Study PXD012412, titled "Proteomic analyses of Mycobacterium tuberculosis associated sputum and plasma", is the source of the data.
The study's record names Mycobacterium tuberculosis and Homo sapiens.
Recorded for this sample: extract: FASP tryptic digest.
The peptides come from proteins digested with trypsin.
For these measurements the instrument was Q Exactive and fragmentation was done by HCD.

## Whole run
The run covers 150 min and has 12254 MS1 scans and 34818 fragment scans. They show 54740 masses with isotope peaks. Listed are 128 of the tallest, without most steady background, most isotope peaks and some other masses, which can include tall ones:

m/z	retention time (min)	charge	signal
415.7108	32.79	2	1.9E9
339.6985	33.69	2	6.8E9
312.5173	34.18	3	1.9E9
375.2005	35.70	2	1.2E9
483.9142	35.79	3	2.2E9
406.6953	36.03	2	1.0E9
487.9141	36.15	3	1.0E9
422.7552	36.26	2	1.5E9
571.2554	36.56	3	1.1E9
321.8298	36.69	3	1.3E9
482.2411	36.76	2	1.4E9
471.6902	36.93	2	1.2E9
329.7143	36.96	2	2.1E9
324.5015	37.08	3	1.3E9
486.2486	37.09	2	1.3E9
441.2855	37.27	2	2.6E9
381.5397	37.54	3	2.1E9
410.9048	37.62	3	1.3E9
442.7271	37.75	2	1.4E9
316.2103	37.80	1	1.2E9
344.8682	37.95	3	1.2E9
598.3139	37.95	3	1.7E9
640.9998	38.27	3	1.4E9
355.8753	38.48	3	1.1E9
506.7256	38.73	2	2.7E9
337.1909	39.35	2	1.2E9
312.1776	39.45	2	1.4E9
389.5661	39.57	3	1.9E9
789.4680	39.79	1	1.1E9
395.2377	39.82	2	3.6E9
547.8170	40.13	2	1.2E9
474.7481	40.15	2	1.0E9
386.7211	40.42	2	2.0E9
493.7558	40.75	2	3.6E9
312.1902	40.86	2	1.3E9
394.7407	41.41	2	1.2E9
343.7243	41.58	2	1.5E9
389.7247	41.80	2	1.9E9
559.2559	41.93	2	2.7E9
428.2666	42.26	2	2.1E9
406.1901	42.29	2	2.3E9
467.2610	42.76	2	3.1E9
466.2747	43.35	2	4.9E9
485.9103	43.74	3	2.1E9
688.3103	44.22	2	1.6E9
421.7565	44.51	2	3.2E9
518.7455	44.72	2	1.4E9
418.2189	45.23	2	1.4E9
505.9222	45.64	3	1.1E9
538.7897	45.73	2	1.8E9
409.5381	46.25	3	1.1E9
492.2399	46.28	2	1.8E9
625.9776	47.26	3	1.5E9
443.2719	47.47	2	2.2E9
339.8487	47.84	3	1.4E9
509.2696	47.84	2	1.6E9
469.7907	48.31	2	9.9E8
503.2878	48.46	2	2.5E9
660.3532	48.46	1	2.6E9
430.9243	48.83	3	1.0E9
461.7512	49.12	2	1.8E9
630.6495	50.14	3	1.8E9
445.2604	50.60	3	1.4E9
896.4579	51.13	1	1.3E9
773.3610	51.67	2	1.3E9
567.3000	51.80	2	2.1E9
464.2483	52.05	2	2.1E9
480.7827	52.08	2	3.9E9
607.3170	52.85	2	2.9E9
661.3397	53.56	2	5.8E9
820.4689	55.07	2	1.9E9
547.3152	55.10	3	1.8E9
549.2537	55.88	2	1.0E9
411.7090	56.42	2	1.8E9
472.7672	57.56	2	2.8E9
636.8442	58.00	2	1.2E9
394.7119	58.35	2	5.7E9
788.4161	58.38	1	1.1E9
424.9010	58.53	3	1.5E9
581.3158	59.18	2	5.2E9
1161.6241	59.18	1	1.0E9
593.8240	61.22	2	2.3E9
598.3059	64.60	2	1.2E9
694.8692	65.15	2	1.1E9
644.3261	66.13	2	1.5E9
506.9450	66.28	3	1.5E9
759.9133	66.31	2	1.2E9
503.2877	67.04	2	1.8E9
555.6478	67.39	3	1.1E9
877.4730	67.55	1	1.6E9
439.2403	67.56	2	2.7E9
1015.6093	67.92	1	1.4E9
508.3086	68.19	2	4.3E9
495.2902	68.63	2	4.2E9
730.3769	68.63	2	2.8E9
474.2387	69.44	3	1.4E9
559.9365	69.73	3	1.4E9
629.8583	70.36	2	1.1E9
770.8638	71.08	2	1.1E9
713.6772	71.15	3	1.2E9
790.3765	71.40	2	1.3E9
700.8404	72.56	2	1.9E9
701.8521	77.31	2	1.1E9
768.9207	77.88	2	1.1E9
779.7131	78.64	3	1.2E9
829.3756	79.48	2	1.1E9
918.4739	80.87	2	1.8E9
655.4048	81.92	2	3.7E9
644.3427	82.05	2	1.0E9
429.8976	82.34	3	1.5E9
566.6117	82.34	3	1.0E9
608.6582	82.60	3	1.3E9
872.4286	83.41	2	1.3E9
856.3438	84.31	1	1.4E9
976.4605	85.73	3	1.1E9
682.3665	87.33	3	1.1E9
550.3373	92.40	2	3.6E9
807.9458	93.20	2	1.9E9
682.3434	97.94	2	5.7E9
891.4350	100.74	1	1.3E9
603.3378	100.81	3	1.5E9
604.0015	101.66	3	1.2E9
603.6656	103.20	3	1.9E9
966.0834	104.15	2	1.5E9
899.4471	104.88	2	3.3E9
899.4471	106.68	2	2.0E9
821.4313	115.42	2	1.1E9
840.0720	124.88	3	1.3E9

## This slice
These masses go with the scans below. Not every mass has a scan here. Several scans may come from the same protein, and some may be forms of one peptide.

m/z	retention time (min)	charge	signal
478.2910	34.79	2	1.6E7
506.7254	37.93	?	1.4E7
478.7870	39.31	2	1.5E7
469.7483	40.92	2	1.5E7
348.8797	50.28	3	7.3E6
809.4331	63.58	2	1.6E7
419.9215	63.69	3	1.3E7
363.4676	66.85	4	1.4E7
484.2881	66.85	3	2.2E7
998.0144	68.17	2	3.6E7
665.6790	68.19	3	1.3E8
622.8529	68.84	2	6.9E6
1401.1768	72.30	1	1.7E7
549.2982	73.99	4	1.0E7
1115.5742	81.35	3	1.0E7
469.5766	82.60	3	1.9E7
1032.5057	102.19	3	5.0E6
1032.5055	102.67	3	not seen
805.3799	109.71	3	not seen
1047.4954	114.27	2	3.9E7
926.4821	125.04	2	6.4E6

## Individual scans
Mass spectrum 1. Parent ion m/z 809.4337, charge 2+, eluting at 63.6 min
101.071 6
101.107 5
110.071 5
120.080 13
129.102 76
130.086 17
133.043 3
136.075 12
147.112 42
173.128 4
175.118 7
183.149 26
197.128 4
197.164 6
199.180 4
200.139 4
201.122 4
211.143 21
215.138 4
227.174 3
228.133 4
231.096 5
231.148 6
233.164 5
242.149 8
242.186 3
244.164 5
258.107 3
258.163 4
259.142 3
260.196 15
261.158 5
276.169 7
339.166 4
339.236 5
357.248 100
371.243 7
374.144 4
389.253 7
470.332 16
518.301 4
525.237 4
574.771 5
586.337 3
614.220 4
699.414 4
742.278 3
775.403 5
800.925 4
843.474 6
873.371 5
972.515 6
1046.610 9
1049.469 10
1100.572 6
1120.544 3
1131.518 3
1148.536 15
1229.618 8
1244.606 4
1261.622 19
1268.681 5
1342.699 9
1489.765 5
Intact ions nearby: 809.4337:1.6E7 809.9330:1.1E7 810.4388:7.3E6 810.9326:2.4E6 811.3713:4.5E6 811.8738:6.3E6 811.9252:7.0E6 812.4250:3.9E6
Best hit: KFLEQEC(+57.02)NVLPLK
Match confidence: 0.99
Source protein: Pulmonary surfactant-associated protein B (SFTPB, P07988)
Identified fragments: 101.07 (Imm-Q); 101.11 (a1); 120.08 (Imm-F); 129.10 (y1-H2O); 130.09 (y1-NH3); 133.04 (Imm-C(cam)); 147.11 (y1); 183.15 (int. LP-CO); 211.14 (int. LP); 233.16 (int. FL-CO); 242.19 (y2-H2O); 258.11 (int. EQ); 258.16 (b2-H2O); 259.14 (b2-NH3); 260.20 (y2); 261.16 (int. FL); 276.17 (b2); 339.24 (y3-H2O); 357.25 (y3); 371.24 (b3-H2O); 389.25 (b3); 470.33 (y4); 525.24 (b8^2); 574.77 (b9^2); 775.40 (b6); 800.93 (p-NH3^2); 843.47 (y7); 972.52 (y8); 1049.47 (b8); 1100.57 (y9); 1120.54 (a9); 1131.52 (b9-NH3); 1148.54 (b9); 1229.62 (y10); 1261.62 (b10); 1342.70 (y11); 1489.77 (y12)

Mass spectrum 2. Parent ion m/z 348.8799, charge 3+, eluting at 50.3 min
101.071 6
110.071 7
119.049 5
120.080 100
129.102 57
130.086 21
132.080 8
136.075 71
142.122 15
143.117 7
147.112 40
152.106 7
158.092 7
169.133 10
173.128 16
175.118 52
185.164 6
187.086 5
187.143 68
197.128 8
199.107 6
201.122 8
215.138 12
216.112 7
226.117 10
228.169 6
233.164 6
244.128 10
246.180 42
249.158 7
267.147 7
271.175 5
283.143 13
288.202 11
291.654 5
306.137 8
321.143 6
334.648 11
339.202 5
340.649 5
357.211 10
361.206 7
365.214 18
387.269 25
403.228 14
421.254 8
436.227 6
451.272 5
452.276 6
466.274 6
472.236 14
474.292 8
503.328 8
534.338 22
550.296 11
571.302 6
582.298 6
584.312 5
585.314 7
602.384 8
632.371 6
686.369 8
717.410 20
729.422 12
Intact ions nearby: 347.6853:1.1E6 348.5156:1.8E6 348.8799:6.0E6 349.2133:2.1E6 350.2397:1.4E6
Best hit: LTLDKLDVK
Match confidence: 0.99
Source protein: Phosphoglycerate kinase 1 (PGK1, P00558)
Identified fragments: 129.10 (y1-H2O); 130.09 (y1-NH3); 147.11 (y1); 187.14 (a2); 197.13 (b2-H2O); 215.14 (b2); 228.17 (y2-H2O); 246.18 (y2); 357.21 (int. LDK); 361.21 (y3); 466.27 (y8^2); 472.24 (int. DKLD); 474.29 (y4); 602.38 (y5); 717.41 (y6)

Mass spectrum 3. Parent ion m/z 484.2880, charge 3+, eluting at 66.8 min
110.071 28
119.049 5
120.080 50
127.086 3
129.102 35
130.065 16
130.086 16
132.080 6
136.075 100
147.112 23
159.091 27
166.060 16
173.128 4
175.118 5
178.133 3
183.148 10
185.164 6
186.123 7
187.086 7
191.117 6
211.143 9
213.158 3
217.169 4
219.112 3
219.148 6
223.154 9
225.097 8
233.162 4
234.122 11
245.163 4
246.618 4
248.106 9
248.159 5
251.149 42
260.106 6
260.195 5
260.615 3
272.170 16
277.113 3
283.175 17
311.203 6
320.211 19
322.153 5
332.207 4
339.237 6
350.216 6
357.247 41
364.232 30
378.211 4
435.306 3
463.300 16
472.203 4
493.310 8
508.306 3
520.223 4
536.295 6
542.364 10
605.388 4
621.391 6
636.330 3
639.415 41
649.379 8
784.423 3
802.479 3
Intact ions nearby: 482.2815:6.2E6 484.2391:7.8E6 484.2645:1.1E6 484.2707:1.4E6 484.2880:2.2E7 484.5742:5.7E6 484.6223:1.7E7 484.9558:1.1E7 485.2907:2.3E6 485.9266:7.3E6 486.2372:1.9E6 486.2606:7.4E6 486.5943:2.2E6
Best hit: IHLVWYPGKPLK
Match confidence: 0.99
Source protein: Retinoic acid receptor responder protein 1 (RARRES1, P49788)
Identified fragments: 110.07 (Imm-H); 129.10 (y1-H2O); 130.09 (y1-NH3); 136.08 (Imm-Y); 147.11 (y1); 159.09 (Imm-W); 183.15 (int. PL-CO); 185.16 (int. LV-CO); 186.12 (int. GK); 211.14 (int. PL); 213.16 (int. LV); 223.15 (a2); 251.15 (b2); 260.20 (y2); 283.18 (int. PGK); 320.21 (y6^2); 339.24 (y3-H2O); 350.22 (int. HLV); 357.25 (y3); 364.23 (b3); 435.31 (a4); 463.30 (b4); 493.31 (int. PGKPL); 536.30 (int. HLVW); 542.36 (y5); 639.42 (y6); 649.38 (b5); 802.48 (y7)

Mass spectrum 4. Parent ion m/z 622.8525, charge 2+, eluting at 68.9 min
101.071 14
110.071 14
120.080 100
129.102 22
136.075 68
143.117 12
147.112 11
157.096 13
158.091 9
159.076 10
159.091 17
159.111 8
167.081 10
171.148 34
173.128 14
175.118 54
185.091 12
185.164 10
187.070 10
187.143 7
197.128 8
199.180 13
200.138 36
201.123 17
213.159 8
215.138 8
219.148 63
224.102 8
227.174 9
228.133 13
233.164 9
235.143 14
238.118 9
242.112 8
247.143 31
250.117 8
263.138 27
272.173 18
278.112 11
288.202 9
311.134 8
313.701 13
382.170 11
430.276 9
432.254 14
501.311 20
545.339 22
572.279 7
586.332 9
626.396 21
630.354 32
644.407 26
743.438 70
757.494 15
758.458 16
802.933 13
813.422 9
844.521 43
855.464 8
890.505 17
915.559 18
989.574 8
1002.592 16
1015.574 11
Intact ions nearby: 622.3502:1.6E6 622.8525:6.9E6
Best hit: VQGDSLVILSGR picked at isotope +1
Match confidence: 0.99
Source protein: Polycystin-1 (PKD1, P98161)
Identified fragments: 101.07 (Imm-Q); 158.09 (y1-NH3); 175.12 (y1); 200.14 (a2); 228.13 (b2); 313.70 (y6-H2O^2); 382.17 (b4-H2O); 432.25 (y4); 545.34 (y5); 626.40 (y6-H2O); 644.41 (y6); 757.49 (y7); 844.52 (y8)

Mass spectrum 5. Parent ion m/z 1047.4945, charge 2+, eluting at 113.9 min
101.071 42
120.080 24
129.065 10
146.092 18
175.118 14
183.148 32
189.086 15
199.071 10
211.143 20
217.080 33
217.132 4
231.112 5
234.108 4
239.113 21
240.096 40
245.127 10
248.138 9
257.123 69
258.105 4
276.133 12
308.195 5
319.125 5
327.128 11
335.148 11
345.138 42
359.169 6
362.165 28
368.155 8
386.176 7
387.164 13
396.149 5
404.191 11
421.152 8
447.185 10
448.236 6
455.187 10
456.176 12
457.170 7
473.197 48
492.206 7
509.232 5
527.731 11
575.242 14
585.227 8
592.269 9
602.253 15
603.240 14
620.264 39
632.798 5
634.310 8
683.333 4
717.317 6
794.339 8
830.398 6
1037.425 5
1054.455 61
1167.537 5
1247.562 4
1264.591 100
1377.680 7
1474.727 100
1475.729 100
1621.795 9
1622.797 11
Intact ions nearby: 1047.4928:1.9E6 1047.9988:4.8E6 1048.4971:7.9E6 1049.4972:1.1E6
Best hit: SEQQFPIPLPYC(+57.02)WLC(+57.02)R
Match confidence: 0.99
Source protein: Pulmonary surfactant-associated protein B (SFTPB, P07988)
Identified fragments: 101.07 (Imm-Q); 120.08 (Imm-F); 175.12 (y1); 183.15 (int. PI-CO); 189.09 (a2); 199.07 (b2-H2O); 211.14 (int. PI); 217.08 (b2); 217.13 (int. FP-CO); 240.10 (int. EQ-H2O); 245.13 (int. FP); 248.14 (int. QF-CO); 257.12 (int. QQ); 258.11 (int. EQ); 276.13 (int. QF); 308.20 (int. PIP); 327.13 (b3-H2O); 335.15 (y2); 345.14 (b3); 404.19 (int. QQF); 421.15 (int. PYC(+57.02)); 448.24 (y3); 455.19 (b4-H2O); 473.20 (b4); 592.27 (a5); 602.25 (b5-H2O); 603.24 (b5-NH3); 620.26 (b5); 632.80 (y9^2); 634.31 (y4); 717.32 (b6); 794.34 (y5); 830.40 (b7); 1037.43 (y7-NH3); 1054.46 (y7); 1167.54 (y8); 1247.56 (y9-NH3); 1264.59 (y9); 1377.68 (y10); 1474.73 (y11); 1475.73 (y11 13C); 1621.80 (y12); 1622.80 (y12 13C)

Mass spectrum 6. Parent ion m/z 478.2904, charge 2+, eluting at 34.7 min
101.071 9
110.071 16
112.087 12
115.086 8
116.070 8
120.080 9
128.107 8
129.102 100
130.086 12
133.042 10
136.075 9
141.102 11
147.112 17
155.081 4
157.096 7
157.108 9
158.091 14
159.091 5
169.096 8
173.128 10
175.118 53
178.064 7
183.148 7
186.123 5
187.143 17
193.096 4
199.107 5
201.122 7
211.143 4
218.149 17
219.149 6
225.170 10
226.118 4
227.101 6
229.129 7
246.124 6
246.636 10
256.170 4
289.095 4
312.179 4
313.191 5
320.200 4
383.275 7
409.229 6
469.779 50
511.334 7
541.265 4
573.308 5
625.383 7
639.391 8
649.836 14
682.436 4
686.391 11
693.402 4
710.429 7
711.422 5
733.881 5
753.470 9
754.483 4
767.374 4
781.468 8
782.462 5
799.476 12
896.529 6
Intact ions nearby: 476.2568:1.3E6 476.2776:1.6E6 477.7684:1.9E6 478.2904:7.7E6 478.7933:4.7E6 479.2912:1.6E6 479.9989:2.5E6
Best hit: RLLQQAAR
Match confidence: 0.99
Source protein: Retinoic acid receptor responder protein 1 (RARRES1, P49788)
Identified fragments: 101.07 (Imm-Q); 112.09 (Imm-R-NH3); 157.11 (y1-H2O); 158.09 (y1-NH3); 175.12 (y1); 229.13 (y2-NH3); 256.17 (b4^2); 320.20 (b5^2); 383.28 (b3); 469.78 (p-NH3^2); 511.33 (b4); 573.31 (y5); 639.39 (b5); 682.44 (a6); 686.39 (y6); 693.40 (b6-NH3); 710.43 (b6); 753.47 (a7); 781.47 (b7); 799.48 (y7)

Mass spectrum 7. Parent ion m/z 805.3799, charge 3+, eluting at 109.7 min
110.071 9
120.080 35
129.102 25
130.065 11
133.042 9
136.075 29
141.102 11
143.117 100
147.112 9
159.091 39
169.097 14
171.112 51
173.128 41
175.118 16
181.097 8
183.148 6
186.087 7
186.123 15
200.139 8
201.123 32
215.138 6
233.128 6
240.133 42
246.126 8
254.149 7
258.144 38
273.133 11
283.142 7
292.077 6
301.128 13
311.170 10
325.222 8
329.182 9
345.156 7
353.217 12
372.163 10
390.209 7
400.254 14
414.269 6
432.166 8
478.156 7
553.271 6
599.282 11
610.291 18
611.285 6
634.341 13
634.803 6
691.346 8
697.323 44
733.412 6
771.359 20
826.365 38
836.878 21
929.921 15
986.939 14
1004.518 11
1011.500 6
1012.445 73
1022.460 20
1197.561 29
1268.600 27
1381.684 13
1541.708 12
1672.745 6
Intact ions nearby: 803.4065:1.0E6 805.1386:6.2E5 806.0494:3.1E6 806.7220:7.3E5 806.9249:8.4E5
Best hit: GISLANWMC(+57.02)LAK(+57.02)WESGYNTR
Match confidence: 0.90
Source protein: Lysozyme C (LYZ, P61626)
Identified fragments: 133.04 (Imm-C(cam)); 136.08 (Imm-Y); 143.12 (a2); 159.09 (Imm-W); 171.11 (b2); 173.13 (int. IS-CO); 175.12 (y1); 186.09 (int. AN); 201.12 (int. IS); 240.13 (b3-H2O); 258.14 (b3); 273.13 (int. NW-CO); 292.08 (int. MC(+57.02)); 301.13 (int. NW); 345.16 (int. C(+57.02)LA); 353.22 (b4-H2O); 372.16 (int. ANW); 390.21 (y3); 432.17 (int. NWM); 478.16 (int. WMC(+57.02)); 553.27 (y4); 599.28 (y9^2); 610.29 (y5); 634.80 (y10^2); 691.35 (y11^2); 697.32 (y6); 771.36 (y12^2); 826.37 (y7); 836.88 (y13^2); 929.92 (y14^2); 986.94 (y15^2); 1012.45 (y8); 1022.46 (y16^2); 1197.56 (y9); 1268.60 (y10); 1381.68 (y11); 1541.71 (y12); 1672.75 (y13)

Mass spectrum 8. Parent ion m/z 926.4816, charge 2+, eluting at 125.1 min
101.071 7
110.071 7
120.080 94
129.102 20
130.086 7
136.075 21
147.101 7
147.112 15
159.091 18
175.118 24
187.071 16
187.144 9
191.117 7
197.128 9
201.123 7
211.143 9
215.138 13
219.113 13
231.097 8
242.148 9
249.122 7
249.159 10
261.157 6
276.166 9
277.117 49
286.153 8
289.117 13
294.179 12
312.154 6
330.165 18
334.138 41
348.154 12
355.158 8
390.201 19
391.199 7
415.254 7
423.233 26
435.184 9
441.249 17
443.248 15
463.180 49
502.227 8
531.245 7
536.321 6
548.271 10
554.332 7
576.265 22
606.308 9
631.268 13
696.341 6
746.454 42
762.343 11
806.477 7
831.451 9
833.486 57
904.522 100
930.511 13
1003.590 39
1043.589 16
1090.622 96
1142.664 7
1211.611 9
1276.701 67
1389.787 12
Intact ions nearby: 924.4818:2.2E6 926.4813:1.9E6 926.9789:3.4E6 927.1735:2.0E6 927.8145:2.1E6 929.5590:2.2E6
Best hit: DAFELWSVASPLIFTR
Match confidence: 0.99
Source protein: Neutrophil collagenase (MMP8, P22894)
Identified fragments: 120.08 (Imm-F); 159.09 (Imm-W); 175.12 (y1); 187.07 (b2); 191.12 (int. AF-CO); 211.14 (int. PL); 219.11 (int. AF); 249.12 (int. FT); 261.16 (int. IF); 276.17 (y2); 277.12 (int. FE); 334.14 (b3); 348.15 (int. AFE); 390.20 (int. FEL); 423.23 (y3); 435.18 (a4); 463.18 (b4); 536.32 (y4); 548.27 (a5); 576.27 (b5); 746.45 (y6); 762.34 (b6); 833.49 (y7); 904.52 (y8); 1003.59 (y9); 1090.62 (y10); 1276.70 (y11); 1389.79 (y12)

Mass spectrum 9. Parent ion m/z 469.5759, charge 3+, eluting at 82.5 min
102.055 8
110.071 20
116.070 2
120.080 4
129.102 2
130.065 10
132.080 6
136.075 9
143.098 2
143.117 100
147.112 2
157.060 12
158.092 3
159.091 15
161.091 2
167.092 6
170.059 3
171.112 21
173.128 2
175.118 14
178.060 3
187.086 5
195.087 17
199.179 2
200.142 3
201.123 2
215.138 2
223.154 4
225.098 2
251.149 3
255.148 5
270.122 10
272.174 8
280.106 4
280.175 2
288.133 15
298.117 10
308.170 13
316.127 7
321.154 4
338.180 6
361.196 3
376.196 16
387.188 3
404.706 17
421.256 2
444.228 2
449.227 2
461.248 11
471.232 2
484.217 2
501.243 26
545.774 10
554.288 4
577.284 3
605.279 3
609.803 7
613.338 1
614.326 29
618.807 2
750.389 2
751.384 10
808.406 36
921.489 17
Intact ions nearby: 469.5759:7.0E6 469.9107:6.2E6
Best hit: unassigned

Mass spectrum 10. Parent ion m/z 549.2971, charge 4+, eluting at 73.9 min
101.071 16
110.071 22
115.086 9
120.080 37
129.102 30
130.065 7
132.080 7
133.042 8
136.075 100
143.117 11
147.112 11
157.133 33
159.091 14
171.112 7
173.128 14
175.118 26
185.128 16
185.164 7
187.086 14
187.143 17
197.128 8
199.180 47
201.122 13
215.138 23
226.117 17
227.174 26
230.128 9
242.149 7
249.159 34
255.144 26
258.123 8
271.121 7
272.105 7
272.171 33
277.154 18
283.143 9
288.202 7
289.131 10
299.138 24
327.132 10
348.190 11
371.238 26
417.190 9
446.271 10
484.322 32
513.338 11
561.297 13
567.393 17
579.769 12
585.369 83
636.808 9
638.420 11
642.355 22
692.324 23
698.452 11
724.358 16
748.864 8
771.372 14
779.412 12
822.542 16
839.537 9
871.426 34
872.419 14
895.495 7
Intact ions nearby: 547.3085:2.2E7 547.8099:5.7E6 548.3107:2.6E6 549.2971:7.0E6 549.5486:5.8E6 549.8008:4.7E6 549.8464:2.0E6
Best hit: C(+57.02)KQFVEQHTPQLLTLVPR
Match confidence: 0.99
Source protein: Pulmonary surfactant-associated protein B (SFTPB, P07988)
Identified fragments: 101.07 (Imm-Q); 110.07 (Imm-H); 120.08 (Imm-F); 133.04 (a1); 175.12 (y1); 255.14 (y2-NH3); 271.12 (b2-H2O); 272.11 (b2-NH3); 272.17 (y2); 289.13 (b2); 371.24 (y3); 417.19 (b3); 484.32 (y4); 579.77 (b9^2); 585.37 (y5); 692.32 (b11^2); 698.45 (y6); 748.86 (b12^2)

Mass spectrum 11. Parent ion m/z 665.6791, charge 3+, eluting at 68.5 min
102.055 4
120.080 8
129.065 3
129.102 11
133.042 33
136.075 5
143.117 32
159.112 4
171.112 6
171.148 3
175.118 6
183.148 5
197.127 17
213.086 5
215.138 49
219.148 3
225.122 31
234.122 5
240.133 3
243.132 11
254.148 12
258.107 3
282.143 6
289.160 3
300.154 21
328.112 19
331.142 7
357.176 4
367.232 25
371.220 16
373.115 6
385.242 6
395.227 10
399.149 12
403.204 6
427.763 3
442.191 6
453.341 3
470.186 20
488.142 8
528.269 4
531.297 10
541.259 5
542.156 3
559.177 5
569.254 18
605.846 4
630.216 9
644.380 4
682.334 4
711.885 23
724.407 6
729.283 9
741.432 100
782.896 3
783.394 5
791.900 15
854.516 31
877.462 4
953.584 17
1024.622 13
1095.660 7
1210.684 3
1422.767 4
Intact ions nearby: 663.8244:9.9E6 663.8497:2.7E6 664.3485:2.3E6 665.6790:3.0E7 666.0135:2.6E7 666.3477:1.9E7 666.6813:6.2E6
Best hit: ELGIC(+57.02)PDDAAVIPIKNNR
Match confidence: 0.99
Source protein: Prolactin-inducible protein (PIP, P12273)
Identified fragments: 102.06 (a1); 133.04 (Imm-C(cam)); 143.12 (int. LG-CO); 171.11 (int. LG); 175.12 (y1); 213.09 (int. PD); 215.14 (a2); 225.12 (b2-H2O); 243.13 (b2); 258.11 (int. DAA); 282.14 (b3-H2O); 289.16 (y2); 300.15 (b3); 328.11 (int. PDD); 331.14 (int. GIC(+57.02)); 357.18 (int. DAAV); 371.22 (y6^2); 373.12 (int. C(+57.02)PD); 395.23 (b4-H2O); 399.15 (int. PDDA); 403.20 (y3); 427.76 (y7^2); 470.19 (int. PDDAA); 488.14 (int. C(+57.02)PDD); 531.30 (y4); 569.25 (int. PDDAAV); 605.85 (y11^2); 644.38 (y5); 711.89 (y13^2); 724.41 (y6-NH3); 741.43 (y6); 782.90 (y14-H2O^2); 783.39 (y14-NH3^2); 791.90 (y14^2); 854.52 (y7); 953.58 (y8); 1024.62 (y9); 1095.66 (y10); 1210.68 (y11); 1422.77 (y13)

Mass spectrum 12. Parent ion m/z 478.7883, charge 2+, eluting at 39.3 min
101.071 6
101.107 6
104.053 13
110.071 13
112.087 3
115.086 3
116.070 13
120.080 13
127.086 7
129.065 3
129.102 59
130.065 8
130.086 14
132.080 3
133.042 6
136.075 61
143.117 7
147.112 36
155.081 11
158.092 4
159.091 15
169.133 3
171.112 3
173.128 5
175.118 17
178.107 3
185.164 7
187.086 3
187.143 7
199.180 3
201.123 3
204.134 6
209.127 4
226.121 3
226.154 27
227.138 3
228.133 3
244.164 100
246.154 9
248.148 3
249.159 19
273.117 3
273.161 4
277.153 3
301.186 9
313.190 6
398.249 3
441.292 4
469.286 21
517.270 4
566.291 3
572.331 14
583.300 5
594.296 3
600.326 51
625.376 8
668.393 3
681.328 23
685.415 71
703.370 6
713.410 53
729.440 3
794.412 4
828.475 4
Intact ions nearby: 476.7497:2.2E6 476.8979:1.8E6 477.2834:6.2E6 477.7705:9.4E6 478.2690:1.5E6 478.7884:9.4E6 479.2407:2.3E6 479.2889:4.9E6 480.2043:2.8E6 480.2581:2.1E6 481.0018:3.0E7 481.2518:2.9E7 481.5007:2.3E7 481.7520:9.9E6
Best hit: RIQAMIPK
Match confidence: 0.98
Source protein: Pulmonary surfactant-associated protein B (SFTPB, P07988)
Identified fragments: 101.07 (Imm-Q); 101.11 (Imm-K); 104.05 (Imm-M); 112.09 (Imm-R-NH3); 129.10 (y1-H2O); 130.09 (y1-NH3); 147.11 (y1); 226.15 (y2-H2O); 227.14 (y2-NH3); 244.16 (y2); 398.25 (b3); 441.29 (a4); 469.29 (b4); 572.33 (a5); 583.30 (b5-NH3); 600.33 (b5); 685.42 (a6); 713.41 (b6)

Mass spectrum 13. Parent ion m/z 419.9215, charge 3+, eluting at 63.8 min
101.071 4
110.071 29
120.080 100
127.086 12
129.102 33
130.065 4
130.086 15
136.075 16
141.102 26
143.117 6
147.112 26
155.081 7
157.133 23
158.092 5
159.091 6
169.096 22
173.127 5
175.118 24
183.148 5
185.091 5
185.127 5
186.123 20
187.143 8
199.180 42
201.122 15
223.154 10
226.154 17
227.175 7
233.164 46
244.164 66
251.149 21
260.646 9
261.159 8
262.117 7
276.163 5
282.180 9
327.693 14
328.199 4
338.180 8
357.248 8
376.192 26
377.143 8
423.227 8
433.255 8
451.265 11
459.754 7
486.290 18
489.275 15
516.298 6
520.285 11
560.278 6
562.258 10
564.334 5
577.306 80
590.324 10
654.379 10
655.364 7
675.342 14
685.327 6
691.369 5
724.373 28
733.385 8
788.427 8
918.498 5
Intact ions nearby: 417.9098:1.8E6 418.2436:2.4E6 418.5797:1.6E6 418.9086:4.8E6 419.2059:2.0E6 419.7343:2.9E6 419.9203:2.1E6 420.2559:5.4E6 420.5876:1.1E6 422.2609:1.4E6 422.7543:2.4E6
Best hit: IIIK(+57.02)NFDIPK
Match confidence: 0.85
Source protein: Prolactin-inducible protein (PIP, P12273)
Identified fragments: 120.08 (Imm-F); 129.10 (y1-H2O); 130.09 (y1-NH3); 147.11 (y1); 199.18 (a2); 226.15 (y2-H2O); 227.18 (b2); 244.16 (y2); 357.25 (y3); 377.14 (int. NFD); 459.75 (y7^2); 516.30 (y8^2); 562.26 (int. K(+57.02)NFD); 733.39 (y6); 918.50 (y7)

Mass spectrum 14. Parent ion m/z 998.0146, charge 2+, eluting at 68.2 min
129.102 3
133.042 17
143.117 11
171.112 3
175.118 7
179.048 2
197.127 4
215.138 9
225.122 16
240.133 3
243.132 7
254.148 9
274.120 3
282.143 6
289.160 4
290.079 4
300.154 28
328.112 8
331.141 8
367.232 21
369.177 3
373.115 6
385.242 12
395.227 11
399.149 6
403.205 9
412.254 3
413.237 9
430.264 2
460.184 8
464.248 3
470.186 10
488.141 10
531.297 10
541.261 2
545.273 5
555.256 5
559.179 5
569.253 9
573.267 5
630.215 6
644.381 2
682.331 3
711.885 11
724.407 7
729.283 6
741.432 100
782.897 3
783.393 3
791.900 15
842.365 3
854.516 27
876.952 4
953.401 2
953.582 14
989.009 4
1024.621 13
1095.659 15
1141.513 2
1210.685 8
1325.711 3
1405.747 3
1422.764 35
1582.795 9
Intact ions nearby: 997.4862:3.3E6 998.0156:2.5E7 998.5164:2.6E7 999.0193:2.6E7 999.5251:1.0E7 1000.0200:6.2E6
The same neutral mass as scan 11, in a different charge state and at about the same time. The peaks in common include that scan's y7, y8, y9, y10, y11, y13, y13^2 and y14^2.
Best hit: ELGIC(+57.02)PDDAAVIPIKNNR
Match confidence: 0.99
Source protein: Prolactin-inducible protein (PIP, P12273)
Identified fragments: 133.04 (Imm-C(cam)); 143.12 (int. LG-CO); 171.11 (int. LG); 175.12 (y1); 215.14 (a2); 225.12 (b2-H2O); 243.13 (b2); 274.12 (int. IC(+57.02)); 282.14 (b3-H2O); 289.16 (y2); 300.15 (b3); 328.11 (int. PDD); 331.14 (int. GIC(+57.02)); 373.12 (int. C(+57.02)PD); 385.24 (a4); 395.23 (b4-H2O); 399.15 (int. PDDA); 403.21 (y3); 413.24 (b4); 470.19 (int. PDDAA); 488.14 (int. C(+57.02)PDD); 531.30 (y4); 545.27 (a5); 555.26 (b5-H2O); 569.25 (int. PDDAAV); 573.27 (b5); 644.38 (y5); 711.89 (y13^2); 724.41 (y6-NH3); 741.43 (y6); 782.90 (y14-H2O^2); 783.39 (y14-NH3^2); 791.90 (y14^2); 854.52 (y7); 876.95 (y16^2); 953.40 (b9-H2O); 953.58 (y8); 989.01 (p-H2O^2); 1024.62 (y9); 1095.66 (y10); 1141.51 (b11); 1210.69 (y11); 1325.71 (y12); 1405.75 (y13-NH3); 1422.76 (y13); 1582.80 (y14)

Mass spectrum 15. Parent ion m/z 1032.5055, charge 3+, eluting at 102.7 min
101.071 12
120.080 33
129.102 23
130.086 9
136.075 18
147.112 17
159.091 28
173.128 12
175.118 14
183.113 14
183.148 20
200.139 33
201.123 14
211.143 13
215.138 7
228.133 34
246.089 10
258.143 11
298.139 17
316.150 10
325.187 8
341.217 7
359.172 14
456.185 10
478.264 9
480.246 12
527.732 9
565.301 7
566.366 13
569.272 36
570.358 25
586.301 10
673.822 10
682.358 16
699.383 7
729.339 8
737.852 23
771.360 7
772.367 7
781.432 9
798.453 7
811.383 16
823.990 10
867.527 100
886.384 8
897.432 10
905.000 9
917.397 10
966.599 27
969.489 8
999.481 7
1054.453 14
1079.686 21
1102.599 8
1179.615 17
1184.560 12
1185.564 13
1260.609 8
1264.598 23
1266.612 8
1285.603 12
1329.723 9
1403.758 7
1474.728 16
Relative to scan 5, the neutral mass is about 1001.52 Da heavier. Recurring here: that scan's y1, y7 and y9.
Best hit: RPGPHTQDLSEQQFPIPLPYC(+57.02)WLC(+57.02)R
Match confidence: 0.90
Source protein: Pulmonary surfactant-associated protein B (SFTPB, P07988)
Identified fragments: 101.07 (Imm-Q); 120.08 (Imm-F); 136.08 (Imm-Y); 159.09 (Imm-W); 175.12 (y1); 298.14 (int. DLS-H2O); 316.15 (int. DLS); 527.73 (y7^2); 673.82 (b12^2); 729.34 (b13-NH3^2); 737.85 (b13^2); 811.38 (b14^2); 1054.45 (y7); 1264.60 (y9)

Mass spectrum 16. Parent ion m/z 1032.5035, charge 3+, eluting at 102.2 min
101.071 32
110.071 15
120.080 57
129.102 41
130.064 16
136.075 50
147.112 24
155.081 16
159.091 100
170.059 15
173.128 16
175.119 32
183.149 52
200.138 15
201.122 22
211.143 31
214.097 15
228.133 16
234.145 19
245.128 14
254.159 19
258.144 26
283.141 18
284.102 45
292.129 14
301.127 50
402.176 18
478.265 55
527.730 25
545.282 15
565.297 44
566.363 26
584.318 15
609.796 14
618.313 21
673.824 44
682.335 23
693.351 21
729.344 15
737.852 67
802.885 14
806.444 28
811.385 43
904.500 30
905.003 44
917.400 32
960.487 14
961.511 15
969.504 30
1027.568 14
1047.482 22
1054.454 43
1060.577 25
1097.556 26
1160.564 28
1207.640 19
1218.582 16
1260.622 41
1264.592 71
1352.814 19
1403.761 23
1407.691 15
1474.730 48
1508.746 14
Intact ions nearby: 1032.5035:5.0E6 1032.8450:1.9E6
Same precursor as scan 15 and at about the same time. Recurring here: scan 15's b12^2, b13^2, b14^2, y1, y7, y7^2 and y9.
Best hit: RPGPHTQDLSEQQFPIPLPYC(+57.02)WLC(+57.02)R
Match confidence: 0.90
Source protein: Pulmonary surfactant-associated protein B (SFTPB, P07988)
Identified fragments: 101.07 (Imm-Q); 110.07 (Imm-H); 120.08 (Imm-F); 136.08 (Imm-Y); 159.09 (Imm-W); 175.12 (y1); 254.16 (b2); 527.73 (y7^2); 609.80 (b11^2); 673.82 (b12^2); 729.34 (b13-NH3^2); 737.85 (b13^2); 811.39 (b14^2); 1054.45 (y7); 1218.58 (b11); 1264.59 (y9)

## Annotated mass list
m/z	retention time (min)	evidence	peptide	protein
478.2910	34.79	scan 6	RLLQQAAR	RARRES1
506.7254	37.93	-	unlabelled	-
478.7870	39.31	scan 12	RIQAMIPK	SFTPB
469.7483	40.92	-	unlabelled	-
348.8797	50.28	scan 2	LTLDKLDVK	PGK1
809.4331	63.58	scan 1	KFLEQEC(+57.02)NVLPLK	SFTPB
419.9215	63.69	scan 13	IIIK(+57.02)NFDIPK	PIP
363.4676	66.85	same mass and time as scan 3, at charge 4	IHLVWYPGKPLK	RARRES1
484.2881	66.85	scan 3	IHLVWYPGKPLK	RARRES1
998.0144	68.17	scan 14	ELGIC(+57.02)PDDAAVIPIKNNR	PIP
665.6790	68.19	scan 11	ELGIC(+57.02)PDDAAVIPIKNNR	PIP
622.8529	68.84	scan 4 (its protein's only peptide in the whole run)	VQGDSLVILSGR picked at isotope +1	PKD1 (rests on one peptide)
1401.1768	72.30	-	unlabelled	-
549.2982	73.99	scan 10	C(+57.02)KQFVEQHTPQLLTLVPR	SFTPB
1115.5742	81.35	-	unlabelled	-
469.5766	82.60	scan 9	unlabelled	-
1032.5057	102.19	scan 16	RPGPHTQDLSEQQFPIPLPYC(+57.02)WLC(+57.02)R	SFTPB
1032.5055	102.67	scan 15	RPGPHTQDLSEQQFPIPLPYC(+57.02)WLC(+57.02)R	SFTPB
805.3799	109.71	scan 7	GISLANWMC(+57.02)LAK(+57.02)WESGYNTR	LYZ
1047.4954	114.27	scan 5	SEQQFPIPLPYC(+57.02)WLC(+57.02)R	SFTPB
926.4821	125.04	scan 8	DAFELWSVASPLIFTR	MMP8

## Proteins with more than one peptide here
- Scans 1, 5, 10, 12, 15 and 16: 5 peptides of Pulmonary surfactant-associated protein B (SFTPB, P07988). These scans cover residues 94-106, 188-212, 217-224 and 335-352 of its 381 residues.
- Scans 3 and 6: 2 peptides of Retinoic acid receptor responder protein 1 (RARRES1, P49788). These scans cover residues 57-64 and 252-263 of its 294 residues.
- Scans 11, 13 and 14: 2 peptides of Prolactin-inducible protein (PIP, P12273). These scans cover residues 35-44 and 119-136 of its 146 residues.